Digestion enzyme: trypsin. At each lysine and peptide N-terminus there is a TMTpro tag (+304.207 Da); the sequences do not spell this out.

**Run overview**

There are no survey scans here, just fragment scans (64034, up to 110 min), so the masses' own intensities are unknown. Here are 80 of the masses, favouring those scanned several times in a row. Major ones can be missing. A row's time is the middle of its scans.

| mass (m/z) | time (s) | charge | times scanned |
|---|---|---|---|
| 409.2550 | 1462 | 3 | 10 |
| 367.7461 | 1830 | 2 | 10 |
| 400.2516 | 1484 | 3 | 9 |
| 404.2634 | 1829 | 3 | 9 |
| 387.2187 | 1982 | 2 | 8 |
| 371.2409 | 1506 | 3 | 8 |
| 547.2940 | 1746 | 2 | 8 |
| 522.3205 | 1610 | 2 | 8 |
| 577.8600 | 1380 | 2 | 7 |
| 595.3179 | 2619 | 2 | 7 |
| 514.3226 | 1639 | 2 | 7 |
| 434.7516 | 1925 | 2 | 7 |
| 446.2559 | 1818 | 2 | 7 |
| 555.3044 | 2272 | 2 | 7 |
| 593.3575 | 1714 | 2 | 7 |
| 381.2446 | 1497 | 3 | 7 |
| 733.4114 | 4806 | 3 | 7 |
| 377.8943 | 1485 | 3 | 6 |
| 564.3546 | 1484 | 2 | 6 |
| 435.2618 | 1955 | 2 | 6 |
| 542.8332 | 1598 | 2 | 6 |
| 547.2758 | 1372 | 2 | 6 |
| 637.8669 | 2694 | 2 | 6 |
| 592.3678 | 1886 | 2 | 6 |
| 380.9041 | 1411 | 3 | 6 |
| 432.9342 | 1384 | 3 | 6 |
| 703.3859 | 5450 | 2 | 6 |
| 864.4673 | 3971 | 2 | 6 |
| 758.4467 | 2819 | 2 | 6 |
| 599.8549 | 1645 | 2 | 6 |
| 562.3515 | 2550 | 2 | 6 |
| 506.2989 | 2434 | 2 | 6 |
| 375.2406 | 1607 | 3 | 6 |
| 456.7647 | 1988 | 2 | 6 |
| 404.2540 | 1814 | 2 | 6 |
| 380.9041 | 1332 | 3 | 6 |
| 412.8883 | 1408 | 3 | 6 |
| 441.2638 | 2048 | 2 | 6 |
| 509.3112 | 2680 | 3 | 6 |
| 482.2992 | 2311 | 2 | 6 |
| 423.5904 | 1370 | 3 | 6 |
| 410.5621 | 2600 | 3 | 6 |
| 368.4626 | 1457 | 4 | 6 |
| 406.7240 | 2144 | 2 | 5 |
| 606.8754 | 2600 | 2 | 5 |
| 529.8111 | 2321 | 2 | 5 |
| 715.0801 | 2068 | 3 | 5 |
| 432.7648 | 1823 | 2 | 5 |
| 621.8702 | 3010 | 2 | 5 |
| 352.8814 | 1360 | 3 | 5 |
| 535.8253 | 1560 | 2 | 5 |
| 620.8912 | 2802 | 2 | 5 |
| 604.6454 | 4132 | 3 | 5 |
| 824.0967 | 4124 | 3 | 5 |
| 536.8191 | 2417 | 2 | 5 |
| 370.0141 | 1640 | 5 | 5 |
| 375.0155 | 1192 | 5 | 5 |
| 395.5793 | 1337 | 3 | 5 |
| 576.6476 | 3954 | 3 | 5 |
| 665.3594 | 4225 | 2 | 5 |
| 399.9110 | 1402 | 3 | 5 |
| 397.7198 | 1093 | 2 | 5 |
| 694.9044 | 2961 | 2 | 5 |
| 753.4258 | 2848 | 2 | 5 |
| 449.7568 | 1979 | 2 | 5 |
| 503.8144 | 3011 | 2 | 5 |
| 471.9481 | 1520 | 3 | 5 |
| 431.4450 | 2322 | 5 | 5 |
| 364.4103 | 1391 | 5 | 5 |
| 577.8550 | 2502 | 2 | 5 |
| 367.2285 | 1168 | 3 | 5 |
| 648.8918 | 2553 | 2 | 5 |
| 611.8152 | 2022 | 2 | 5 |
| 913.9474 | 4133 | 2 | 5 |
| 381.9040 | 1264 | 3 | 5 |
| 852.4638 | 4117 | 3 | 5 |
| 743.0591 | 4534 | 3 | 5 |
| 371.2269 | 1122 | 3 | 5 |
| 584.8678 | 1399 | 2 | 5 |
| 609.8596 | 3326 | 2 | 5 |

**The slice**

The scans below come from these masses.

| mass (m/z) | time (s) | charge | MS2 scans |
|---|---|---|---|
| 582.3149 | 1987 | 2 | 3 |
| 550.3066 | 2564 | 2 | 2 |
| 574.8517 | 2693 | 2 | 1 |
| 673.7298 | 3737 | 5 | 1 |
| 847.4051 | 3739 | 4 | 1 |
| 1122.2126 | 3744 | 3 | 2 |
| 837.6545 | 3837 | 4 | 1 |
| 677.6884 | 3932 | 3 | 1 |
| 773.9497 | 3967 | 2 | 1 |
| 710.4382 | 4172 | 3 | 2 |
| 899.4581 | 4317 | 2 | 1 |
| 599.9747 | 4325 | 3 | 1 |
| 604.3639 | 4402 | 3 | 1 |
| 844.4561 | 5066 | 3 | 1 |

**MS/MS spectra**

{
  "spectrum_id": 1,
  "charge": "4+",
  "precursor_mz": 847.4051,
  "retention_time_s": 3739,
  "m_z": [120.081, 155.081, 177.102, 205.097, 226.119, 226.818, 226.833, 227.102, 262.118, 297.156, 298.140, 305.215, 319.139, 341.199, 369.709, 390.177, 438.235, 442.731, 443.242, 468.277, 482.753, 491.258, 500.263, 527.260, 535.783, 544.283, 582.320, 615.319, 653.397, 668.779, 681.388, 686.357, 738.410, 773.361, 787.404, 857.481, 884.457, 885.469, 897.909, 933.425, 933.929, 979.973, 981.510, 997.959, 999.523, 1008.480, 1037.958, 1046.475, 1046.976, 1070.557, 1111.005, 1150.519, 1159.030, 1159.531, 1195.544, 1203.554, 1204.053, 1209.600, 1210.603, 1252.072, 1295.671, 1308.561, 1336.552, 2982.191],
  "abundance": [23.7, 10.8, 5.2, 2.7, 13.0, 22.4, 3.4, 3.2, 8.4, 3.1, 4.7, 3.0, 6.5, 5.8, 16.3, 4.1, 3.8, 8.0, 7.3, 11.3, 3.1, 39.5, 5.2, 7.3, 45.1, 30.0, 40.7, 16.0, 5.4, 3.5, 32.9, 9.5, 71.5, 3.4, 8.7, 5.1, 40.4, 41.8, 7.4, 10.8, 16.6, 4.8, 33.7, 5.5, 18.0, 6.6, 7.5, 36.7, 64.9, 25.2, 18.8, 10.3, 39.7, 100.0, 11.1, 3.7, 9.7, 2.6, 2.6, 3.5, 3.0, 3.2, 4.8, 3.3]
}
Top candidate: none found

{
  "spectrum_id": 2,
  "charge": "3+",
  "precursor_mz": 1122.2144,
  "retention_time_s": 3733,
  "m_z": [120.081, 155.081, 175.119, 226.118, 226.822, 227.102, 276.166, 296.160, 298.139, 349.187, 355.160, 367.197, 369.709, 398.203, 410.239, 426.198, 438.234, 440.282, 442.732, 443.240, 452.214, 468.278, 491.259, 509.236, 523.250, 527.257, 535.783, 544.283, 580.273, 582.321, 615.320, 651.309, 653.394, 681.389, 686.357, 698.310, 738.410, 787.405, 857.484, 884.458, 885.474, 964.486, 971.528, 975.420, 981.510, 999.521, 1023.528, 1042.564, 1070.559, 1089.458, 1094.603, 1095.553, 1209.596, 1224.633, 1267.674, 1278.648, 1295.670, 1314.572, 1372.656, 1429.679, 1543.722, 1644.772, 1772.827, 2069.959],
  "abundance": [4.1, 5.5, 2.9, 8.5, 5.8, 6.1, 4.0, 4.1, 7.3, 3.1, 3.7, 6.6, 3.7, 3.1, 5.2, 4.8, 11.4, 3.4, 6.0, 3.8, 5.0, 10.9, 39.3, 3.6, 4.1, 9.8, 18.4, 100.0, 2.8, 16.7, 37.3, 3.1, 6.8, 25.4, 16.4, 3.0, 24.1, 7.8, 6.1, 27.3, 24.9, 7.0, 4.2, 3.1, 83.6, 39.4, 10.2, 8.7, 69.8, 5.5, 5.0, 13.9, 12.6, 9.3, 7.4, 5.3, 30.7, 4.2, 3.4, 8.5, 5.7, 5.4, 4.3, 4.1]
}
Top candidate: YNVGFNAPGAPEAGATNGYNNPPTAAPGNTR (99%)
Fragment assignments:
mz,ion
544.283,y5
981.510,y10
1070.559,b7
999.521,b6
491.259,y10++
615.320,y6
1295.670,b10
884.458,y9
681.389,b3
885.474,b5
738.410,b4
582.321,b2
686.357,y7
1095.553,y11
1209.596,y12
438.234,internal PPTAA
468.278,b1
527.257,y5-NH3
1224.633,b9
1042.564,a7
226.118,internal APG
1429.679,y14
787.405,y8
1267.674,a10
298.139,internal APE
964.486,y10-NH3
653.394,a3
367.197,internal PPTA
857.484,a5
227.102,internal PE
442.732,y9++
1543.722,y15
155.081,internal PG
1644.772,y16
1278.648,b10-NH3
452.214,internal PGAPE
426.198,internal PEAGA
1772.827,y18
971.528,a6
296.160,internal PPT
523.250,internal PGAPEA
2069.959,y21
120.081,Imm-F
276.166,y2
355.160,internal GAPE
440.282,a1
1372.656,y13
175.119,y1

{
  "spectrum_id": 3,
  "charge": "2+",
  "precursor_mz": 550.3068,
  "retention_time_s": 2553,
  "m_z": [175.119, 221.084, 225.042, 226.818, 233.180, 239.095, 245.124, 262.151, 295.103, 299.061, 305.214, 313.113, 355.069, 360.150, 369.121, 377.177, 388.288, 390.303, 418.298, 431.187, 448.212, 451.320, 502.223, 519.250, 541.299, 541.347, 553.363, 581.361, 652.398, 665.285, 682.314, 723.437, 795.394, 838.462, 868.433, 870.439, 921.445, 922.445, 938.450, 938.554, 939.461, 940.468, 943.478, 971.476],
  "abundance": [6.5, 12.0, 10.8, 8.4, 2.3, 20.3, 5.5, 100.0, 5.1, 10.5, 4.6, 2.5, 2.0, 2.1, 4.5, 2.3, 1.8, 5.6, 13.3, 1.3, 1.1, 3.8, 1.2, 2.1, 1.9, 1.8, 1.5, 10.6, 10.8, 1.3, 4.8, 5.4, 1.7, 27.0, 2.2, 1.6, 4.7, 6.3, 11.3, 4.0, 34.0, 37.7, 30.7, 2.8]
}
Top candidate: LYAADSR (99%)
Fragment assignments:
mz,ion
262.151,y2
838.462,b5
418.298,b1
652.398,b3
581.361,b2
175.119,y1
390.303,a1
245.124,y2-NH3
723.437,b4
682.314,y6
305.214,intact tag
377.177,y3
519.250,y5
360.150,y3-NH3
541.299,p-H2O++
553.363,a2
665.285,y6-NH3
431.187,y4-NH3
502.223,y5-NH3
448.212,y4

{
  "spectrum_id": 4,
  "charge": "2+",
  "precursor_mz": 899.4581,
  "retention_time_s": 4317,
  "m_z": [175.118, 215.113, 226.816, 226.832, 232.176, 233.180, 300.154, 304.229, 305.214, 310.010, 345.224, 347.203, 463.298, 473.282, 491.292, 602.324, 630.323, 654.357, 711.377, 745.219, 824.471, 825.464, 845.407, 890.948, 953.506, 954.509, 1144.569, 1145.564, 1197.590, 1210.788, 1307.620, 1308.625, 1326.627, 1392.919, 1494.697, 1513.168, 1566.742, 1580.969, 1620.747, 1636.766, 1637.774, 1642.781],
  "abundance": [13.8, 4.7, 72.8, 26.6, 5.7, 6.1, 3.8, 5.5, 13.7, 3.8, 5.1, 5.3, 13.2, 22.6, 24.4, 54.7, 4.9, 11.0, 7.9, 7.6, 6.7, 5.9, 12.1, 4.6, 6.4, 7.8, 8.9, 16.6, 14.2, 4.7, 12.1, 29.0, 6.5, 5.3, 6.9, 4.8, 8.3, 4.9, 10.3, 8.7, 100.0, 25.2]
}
Top candidate: WYGLEQDEGALGR (99%)
Fragment assignments:
mz,ion
602.324,y6
491.292,b1
473.282,y5
175.118,y1
305.214,intact tag
463.298,a1
1307.620,y12
845.407,y8
654.357,b2
711.377,b3
953.506,b5
345.224,y3
215.113,y2-NH3
890.948,p-NH3++
300.154,internal GLE

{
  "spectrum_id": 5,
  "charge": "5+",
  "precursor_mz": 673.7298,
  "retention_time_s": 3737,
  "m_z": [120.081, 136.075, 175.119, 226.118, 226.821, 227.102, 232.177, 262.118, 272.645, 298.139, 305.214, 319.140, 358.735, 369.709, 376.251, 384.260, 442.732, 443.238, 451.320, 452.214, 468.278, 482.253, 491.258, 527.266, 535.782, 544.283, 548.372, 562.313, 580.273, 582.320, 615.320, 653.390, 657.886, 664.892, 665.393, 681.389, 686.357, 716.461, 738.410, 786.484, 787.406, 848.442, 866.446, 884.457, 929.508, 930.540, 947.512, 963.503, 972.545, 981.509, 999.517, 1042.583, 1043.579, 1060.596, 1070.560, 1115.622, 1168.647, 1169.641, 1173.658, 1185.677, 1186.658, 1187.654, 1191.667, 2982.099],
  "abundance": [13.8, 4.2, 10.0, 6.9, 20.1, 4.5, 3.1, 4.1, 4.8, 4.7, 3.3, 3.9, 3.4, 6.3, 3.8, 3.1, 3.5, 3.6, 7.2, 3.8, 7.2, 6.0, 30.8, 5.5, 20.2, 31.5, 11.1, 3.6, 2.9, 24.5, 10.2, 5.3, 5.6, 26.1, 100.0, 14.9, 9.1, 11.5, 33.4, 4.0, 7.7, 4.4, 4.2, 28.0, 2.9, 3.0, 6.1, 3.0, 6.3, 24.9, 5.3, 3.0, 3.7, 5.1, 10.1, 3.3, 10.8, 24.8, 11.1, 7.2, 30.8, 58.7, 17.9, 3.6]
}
Same neutral mass as scan 2, at another charge and at about the same time. Shared peaks include that scan's y5, y6, y7, y8, y9, y9++, y10 and y10++.
Top candidate: YNVGFNAPGAPEAGATNGYNNPPTAAPGNTR (90%)
Fragment assignments:
mz,ion
738.410,b4
544.283,y5
491.258,y10++
884.457,y9
981.509,y10
582.320,b2
681.389,b3
120.081,Imm-F
615.320,y6
1070.560,b7
175.119,y1
686.357,y7
787.406,y8
468.278,b1
226.118,internal APG
482.253,y10-H2O++
999.517,b6
653.390,a3
272.645,y5++
298.139,internal APE
136.075,Imm-Y
866.446,y9-H2O
319.140,internal GFN
452.214,internal PGAPE
443.238,y9++ isotope
442.732,y9++
305.214,intact tag
963.503,y10-H2O
580.273,y30^5

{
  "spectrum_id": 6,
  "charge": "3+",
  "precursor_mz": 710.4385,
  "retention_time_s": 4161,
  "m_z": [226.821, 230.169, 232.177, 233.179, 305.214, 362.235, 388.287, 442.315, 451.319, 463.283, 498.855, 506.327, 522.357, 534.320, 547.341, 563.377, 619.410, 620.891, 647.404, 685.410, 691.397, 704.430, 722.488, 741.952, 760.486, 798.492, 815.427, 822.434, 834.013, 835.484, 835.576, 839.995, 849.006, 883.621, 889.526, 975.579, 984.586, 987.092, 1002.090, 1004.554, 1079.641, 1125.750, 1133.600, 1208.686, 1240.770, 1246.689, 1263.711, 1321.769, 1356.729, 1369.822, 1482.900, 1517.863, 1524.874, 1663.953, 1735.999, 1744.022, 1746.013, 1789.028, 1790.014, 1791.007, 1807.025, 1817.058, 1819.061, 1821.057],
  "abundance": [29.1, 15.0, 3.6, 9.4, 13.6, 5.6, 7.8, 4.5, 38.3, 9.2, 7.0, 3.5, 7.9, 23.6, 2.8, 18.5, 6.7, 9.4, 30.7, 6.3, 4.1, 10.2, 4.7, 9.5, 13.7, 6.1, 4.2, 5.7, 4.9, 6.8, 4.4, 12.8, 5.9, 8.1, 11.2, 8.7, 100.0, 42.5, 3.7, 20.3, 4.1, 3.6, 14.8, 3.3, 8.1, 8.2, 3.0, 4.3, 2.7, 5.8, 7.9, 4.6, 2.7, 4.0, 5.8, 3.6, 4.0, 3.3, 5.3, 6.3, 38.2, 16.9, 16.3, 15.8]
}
Top candidate: GTAILEDELKK (99%)
Fragment assignments:
mz,ion
451.319,y1
647.404,b4
534.320,b3
1004.554,b7
563.377,y4++
1133.600,b8
760.486,b5
305.214,intact tag
839.995,b10++
889.526,b6
704.430,p-H2O+++
741.952,y7++
620.891,y5++
463.283,b2
1246.689,b9
883.621,y2
1240.770,y5
1482.900,y7
498.855,y3++
619.410,a4
685.410,y6++
798.492,y8++
1369.822,y6
362.235,b1
834.013,y9++
442.315,y2++
1125.750,y4
506.327,a3

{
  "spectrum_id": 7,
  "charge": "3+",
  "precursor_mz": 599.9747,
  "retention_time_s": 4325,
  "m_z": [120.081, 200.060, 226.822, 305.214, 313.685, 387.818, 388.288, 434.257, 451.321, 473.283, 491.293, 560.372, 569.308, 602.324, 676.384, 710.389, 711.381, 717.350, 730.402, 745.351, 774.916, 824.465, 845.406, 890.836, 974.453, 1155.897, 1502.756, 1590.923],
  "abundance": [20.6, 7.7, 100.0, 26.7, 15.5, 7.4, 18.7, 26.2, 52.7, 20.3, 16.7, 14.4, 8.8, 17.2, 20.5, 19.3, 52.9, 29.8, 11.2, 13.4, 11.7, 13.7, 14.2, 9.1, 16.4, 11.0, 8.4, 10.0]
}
The same neutral mass as scan 4, at another charge and at about the same time. The peaks in common include scan 4's b1, b3, y5, y6 and y8.
Top candidate: WYGLEQDEGALGR (99%)
Fragment assignments:
mz,ion
711.381,b3
717.350,y7
305.214,intact tag
473.283,y5
602.324,y6
491.293,b1
974.453,y9
845.406,y8
824.465,b4

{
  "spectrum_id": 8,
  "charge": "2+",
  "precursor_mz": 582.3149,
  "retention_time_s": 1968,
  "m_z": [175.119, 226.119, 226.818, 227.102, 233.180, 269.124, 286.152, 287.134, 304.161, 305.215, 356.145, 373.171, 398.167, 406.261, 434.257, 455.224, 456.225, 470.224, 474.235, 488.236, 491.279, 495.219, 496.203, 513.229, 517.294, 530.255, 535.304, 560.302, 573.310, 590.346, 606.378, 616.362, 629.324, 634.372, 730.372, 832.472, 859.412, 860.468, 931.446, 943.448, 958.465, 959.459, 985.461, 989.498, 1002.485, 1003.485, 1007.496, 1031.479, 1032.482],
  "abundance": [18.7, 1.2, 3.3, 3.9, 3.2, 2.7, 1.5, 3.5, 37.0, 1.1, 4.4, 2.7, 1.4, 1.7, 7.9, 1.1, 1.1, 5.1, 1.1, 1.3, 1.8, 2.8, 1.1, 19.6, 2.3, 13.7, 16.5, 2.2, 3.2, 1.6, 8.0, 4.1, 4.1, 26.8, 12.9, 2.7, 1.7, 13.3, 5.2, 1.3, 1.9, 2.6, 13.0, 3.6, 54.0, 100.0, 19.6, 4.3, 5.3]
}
Top candidate: ETVPEER (98%)
Fragment assignments:
mz,ion
304.161,y2
634.372,b3
513.229,y4-NH3
175.119,y1
535.304,b2
530.255,y4
860.468,b5
730.372,y6
606.378,a3
434.257,b1
356.145,internal PEE
629.324,y5
616.362,b3-H2O
227.102,internal PE
287.134,y2-NH3
573.310,p-H2O++
832.472,a5
517.294,b2-H2O
406.261,a1
286.152,y2-H2O
305.215,intact tag

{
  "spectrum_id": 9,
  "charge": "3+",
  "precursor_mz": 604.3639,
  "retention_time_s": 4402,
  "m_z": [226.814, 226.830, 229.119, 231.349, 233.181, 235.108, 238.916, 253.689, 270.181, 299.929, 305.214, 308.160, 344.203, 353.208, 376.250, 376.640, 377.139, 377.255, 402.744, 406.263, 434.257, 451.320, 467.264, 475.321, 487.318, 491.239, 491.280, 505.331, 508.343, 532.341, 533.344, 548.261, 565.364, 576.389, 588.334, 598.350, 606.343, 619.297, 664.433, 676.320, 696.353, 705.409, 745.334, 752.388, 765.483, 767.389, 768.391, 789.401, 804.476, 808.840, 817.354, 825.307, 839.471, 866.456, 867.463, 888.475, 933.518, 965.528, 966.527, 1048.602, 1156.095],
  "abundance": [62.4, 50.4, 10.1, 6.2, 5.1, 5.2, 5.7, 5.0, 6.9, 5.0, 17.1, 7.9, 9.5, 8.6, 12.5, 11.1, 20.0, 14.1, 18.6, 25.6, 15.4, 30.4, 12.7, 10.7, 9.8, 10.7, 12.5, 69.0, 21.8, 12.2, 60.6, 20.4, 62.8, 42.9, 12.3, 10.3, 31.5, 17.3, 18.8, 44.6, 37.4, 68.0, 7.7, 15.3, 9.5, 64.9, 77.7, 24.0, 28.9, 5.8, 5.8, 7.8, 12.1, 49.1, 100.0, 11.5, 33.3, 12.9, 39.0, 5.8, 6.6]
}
Top candidate: Q(+0.98)ATVVELTVGGK (99%)
Fragment assignments:
mz,ion
705.409,b4
565.364,y3
933.518,b6
606.343,b3
451.320,y1
804.476,b5
406.263,a1
508.343,y2
664.433,y4
305.214,intact tag
434.257,b1
588.334,b3-H2O
765.483,y5

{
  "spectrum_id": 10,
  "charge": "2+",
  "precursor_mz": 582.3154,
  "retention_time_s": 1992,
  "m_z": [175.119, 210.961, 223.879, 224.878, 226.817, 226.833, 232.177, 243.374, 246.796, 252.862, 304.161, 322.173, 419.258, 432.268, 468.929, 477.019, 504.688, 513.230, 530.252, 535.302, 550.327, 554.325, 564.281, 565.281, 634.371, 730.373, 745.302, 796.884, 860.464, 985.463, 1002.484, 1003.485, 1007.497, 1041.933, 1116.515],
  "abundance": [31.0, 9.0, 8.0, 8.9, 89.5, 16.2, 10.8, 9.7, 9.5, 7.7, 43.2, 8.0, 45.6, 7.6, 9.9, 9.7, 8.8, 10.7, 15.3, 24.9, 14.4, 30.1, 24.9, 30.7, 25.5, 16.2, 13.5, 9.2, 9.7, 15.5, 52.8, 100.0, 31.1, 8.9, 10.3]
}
The same precursor as scan 8 and at about the same time. The peaks in common include that scan's b2, b3, b5, y1, y2, y4 and y6.
Top candidate: ETVPEER (95%)
Fragment assignments:
mz,ion
304.161,y2
175.119,y1
634.371,b3
535.302,b2
730.373,y6
530.252,y4
513.230,y4-NH3
860.464,b5

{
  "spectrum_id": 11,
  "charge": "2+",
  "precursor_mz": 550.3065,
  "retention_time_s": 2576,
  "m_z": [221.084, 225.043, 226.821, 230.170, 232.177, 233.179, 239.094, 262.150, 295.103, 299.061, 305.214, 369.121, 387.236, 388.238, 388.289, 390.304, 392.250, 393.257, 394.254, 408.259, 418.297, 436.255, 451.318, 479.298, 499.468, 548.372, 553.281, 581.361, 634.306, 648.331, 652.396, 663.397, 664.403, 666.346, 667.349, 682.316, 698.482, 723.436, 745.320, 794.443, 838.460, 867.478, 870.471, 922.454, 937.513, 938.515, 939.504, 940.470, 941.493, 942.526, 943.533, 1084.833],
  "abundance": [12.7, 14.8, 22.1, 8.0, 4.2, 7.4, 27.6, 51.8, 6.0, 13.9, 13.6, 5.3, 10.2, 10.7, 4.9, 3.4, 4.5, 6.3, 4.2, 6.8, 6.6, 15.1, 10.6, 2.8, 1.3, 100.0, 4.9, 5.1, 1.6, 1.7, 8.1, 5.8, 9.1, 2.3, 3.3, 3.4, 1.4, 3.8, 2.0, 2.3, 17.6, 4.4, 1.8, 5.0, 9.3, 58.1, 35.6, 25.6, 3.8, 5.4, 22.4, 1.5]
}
The same precursor as scan 3 and at about the same time. The peaks in common include that scan's b1, b2, b3, b4, b5, y2 and y6.
Top candidate: LYAADSR (90%)
Fragment assignments:
mz,ion
262.150,y2
838.460,b5
305.214,intact tag
652.396,b3
418.297,b1
581.361,b2
723.436,b4
390.304,a1
682.316,y6

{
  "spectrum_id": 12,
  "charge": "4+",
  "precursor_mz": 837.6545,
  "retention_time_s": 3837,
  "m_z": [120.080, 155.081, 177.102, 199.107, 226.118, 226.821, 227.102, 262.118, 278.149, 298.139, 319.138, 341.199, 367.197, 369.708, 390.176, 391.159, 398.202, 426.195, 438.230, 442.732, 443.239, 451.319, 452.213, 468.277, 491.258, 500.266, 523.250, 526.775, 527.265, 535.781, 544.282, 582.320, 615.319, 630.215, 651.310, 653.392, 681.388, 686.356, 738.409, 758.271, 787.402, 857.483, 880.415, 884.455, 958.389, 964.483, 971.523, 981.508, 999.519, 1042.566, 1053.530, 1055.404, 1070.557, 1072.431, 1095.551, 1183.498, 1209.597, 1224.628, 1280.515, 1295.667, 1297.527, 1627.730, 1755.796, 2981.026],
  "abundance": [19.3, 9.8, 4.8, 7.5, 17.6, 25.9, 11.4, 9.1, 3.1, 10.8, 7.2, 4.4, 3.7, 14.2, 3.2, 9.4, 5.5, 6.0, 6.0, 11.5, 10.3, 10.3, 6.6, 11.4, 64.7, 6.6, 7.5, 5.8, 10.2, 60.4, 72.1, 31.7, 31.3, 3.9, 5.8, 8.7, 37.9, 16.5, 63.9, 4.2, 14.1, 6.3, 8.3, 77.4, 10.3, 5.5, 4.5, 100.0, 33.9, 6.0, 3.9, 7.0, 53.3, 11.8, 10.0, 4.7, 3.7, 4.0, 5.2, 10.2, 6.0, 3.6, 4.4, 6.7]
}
Relative to scan 5, the neutral mass is about 17.02 Da lighter. Shared peaks include scan 5's y5, y6, y7, y8, y9, y9++, y10 and y10++.
Top candidate: YNVGFNAPGAPEAGATN(-17.03)GYNNPPTAAPGNTR (60%)
Fragment assignments:
mz,ion
981.508,y10
884.455,y9
544.282,y5
491.258,y10++
738.409,b4
1070.557,b7
681.388,b3
999.519,b6
582.320,b2
615.319,y6
120.080,Imm-F
226.118,internal APG
686.356,y7
787.402,y8
442.732,y9++
468.277,b1
227.102,internal PE
298.139,internal APE
1295.667,b10
1095.551,y11
155.081,internal PG
262.118,internal FN
653.392,a3
199.107,internal PT
523.250,internal PGAPEA
319.138,internal GFN
452.213,internal PGAPE
426.195,internal PEAGA
1042.566,a7
438.230,internal PPTAA
964.483,y10-NH3
971.523,a6
1755.796,y18
1224.628,b9
1053.530,b7-NH3
367.197,internal PPTA
1209.597,y12
1627.730,y16
390.176,internal GFNA

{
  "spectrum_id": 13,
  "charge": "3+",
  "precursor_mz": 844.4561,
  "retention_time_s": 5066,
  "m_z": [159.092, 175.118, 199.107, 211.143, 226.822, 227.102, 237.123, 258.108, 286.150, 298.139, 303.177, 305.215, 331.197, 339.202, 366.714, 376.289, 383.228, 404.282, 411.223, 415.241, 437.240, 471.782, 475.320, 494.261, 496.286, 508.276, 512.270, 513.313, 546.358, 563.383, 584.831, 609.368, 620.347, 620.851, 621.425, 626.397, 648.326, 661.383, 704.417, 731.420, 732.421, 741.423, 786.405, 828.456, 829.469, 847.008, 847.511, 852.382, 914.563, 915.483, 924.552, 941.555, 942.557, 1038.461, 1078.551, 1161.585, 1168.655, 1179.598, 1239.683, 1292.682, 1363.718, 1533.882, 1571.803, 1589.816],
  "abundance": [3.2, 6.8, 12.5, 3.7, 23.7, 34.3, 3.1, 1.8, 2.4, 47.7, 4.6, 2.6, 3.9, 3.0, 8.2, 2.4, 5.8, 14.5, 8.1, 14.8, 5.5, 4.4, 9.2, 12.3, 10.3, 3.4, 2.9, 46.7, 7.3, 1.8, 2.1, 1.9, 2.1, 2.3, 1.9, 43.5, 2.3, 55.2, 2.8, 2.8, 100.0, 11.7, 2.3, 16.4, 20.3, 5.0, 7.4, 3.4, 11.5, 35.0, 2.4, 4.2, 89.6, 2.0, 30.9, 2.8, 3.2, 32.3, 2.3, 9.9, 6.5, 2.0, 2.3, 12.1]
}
Top candidate: VAADAPLPEALTYSSDLPLQR (99%)
Fragment assignments:
mz,ion
732.421,b5
942.557,b7
661.383,b4
298.139,internal PEA
513.313,y4
626.397,y5
915.483,y8
227.102,internal PE
1179.598,y10
1078.551,y9
829.469,b6
828.456,y7
404.282,b1
199.107,internal PE-CO
1589.816,y14
741.423,y6
914.563,a7
496.286,y4-NH3
1292.682,y11
475.320,b2
411.223,internal LPEA
546.358,b3
175.118,y1
1363.718,y12
437.240,internal PLPE
303.177,y2
211.143,internal PL
508.276,internal PLPEA
1168.655,b9
339.202,internal PLQ
512.270,internal PEALT
1161.585,y10-H2O
305.215,intact tag
376.289,a1
286.150,y2-NH3
924.552,b7-H2O
1239.683,b10
1571.803,y14-H2O
786.405,y14-H2O++
609.368,y5-NH3
258.108,internal AAD

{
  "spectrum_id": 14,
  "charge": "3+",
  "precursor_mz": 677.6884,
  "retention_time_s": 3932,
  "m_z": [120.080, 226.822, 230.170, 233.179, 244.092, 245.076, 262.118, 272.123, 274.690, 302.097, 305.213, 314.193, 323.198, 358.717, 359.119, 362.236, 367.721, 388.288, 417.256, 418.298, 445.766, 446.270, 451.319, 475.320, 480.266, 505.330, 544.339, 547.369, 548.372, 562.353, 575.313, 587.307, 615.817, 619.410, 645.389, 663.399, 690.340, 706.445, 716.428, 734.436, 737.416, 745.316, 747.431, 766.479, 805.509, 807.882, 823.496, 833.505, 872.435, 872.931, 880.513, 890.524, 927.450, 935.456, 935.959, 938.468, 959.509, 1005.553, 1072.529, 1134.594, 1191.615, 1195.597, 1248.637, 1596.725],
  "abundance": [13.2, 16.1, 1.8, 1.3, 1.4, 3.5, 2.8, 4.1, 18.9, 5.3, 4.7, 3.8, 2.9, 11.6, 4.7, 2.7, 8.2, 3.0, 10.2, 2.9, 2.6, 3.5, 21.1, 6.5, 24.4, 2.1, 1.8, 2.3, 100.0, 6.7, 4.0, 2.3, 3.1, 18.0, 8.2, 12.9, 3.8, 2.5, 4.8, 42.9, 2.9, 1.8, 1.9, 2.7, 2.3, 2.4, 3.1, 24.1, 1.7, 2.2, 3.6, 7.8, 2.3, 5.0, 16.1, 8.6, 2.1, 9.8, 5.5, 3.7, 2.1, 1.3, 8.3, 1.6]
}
Top candidate: ISMTYGDLRDESALR (90%)
Fragment assignments:
mz,ion
480.266,y8++
1072.529,b7
305.213,intact tag
575.313,y5
690.340,y6
446.270,y4
418.298,b1
737.416,b4
872.931,b13++ isotope
505.330,b2
872.435,b13++
1596.725,y14-NH3

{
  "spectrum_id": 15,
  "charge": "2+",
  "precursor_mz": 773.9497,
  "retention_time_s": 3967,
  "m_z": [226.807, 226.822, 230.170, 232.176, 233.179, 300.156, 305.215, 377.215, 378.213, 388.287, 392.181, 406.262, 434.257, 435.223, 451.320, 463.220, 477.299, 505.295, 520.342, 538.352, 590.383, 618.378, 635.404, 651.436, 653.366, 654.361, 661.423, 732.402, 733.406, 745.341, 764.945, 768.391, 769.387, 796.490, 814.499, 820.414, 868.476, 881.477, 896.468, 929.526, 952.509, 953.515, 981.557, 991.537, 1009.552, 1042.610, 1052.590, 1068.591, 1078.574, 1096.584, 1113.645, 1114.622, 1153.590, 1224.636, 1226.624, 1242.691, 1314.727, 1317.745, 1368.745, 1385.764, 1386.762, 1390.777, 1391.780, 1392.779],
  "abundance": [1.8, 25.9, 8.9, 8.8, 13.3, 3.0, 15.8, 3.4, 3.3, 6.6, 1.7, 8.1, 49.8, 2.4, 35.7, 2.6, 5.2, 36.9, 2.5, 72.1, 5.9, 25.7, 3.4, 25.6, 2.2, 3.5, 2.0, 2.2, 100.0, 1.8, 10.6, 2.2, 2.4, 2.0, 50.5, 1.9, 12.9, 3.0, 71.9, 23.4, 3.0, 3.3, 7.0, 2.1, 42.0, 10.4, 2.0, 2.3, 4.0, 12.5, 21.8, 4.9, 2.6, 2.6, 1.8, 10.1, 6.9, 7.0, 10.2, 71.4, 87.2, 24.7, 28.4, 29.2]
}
Top candidate: EALDYISK (99%)
Fragment assignments:
mz,ion
733.406,b4
538.352,y2
896.468,b5
814.499,y4
434.257,b1
1009.552,b6
505.295,b2
451.320,y1
618.378,b3
651.436,y3
929.526,y5
1113.645,y7
305.215,intact tag
868.476,a5
1096.584,b7
764.945,p-H2O++
1042.610,y6
406.262,a1
981.557,a6
590.383,a3
477.299,a2
1078.574,b7-H2O
300.156,internal ALD
463.220,internal ALDY
520.342,y2-H2O
1068.591,a7
991.537,b6-H2O
796.490,y4-H2O
392.181,internal LDY

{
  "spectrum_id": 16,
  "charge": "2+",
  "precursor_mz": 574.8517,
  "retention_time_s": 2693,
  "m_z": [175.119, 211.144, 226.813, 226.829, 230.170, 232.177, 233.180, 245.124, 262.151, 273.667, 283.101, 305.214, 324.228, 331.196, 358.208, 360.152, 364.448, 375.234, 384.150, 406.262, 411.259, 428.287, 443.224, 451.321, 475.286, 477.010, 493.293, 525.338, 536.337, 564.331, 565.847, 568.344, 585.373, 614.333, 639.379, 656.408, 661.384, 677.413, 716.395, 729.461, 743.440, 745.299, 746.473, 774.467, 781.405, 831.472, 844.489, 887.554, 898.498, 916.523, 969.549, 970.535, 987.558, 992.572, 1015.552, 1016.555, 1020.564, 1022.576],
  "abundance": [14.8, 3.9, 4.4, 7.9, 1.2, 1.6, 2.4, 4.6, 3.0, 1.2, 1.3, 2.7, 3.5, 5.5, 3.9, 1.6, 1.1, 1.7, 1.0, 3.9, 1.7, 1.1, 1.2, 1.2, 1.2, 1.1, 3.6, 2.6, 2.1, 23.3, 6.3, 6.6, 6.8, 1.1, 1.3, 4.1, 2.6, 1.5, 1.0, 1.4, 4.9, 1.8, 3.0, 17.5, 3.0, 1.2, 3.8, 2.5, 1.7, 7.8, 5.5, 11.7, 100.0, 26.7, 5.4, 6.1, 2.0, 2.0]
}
Top candidate: TSAPIISR (99%)
Fragment assignments:
mz,ion
564.331,b3
774.467,b5
175.119,y1
585.373,y5
568.344,y5-NH3
565.847,p-H2O++
743.440,y7
245.124,y2-NH3
656.408,y6
358.208,y3-NH3
406.262,b1
493.293,b2
324.228,internal PII
746.473,a5
262.151,y2
305.214,intact tag
661.384,b4
887.554,b6
536.337,a3
411.259,internal PIIS
375.234,y3
639.379,y6-NH3
475.286,b2-H2O

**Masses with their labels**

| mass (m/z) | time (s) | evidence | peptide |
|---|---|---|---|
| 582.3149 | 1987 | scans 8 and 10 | ETVPEER |
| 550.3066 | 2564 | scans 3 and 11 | LYAADSR |
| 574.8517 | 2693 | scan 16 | TSAPIISR |
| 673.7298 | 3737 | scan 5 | YNVGFNAPGAPEAGATNGYNNPPTAAPGNTR |
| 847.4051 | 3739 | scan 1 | unassigned |
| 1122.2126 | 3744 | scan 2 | YNVGFNAPGAPEAGATNGYNNPPTAAPGNTR |
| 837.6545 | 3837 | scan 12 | YNVGFNAPGAPEAGATN(-17.03)GYNNPPTAAPGNTR (uncertain) |
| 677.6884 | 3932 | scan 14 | ISMTYGDLRDESALR |
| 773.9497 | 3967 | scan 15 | EALDYISK |
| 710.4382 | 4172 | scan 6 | GTAILEDELKK |
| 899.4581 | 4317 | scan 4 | WYGLEQDEGALGR |
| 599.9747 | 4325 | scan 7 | WYGLEQDEGALGR |
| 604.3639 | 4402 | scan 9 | Q(+0.98)ATVVELTVGGK |
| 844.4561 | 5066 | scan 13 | VAADAPLPEALTYSSDLPLQR |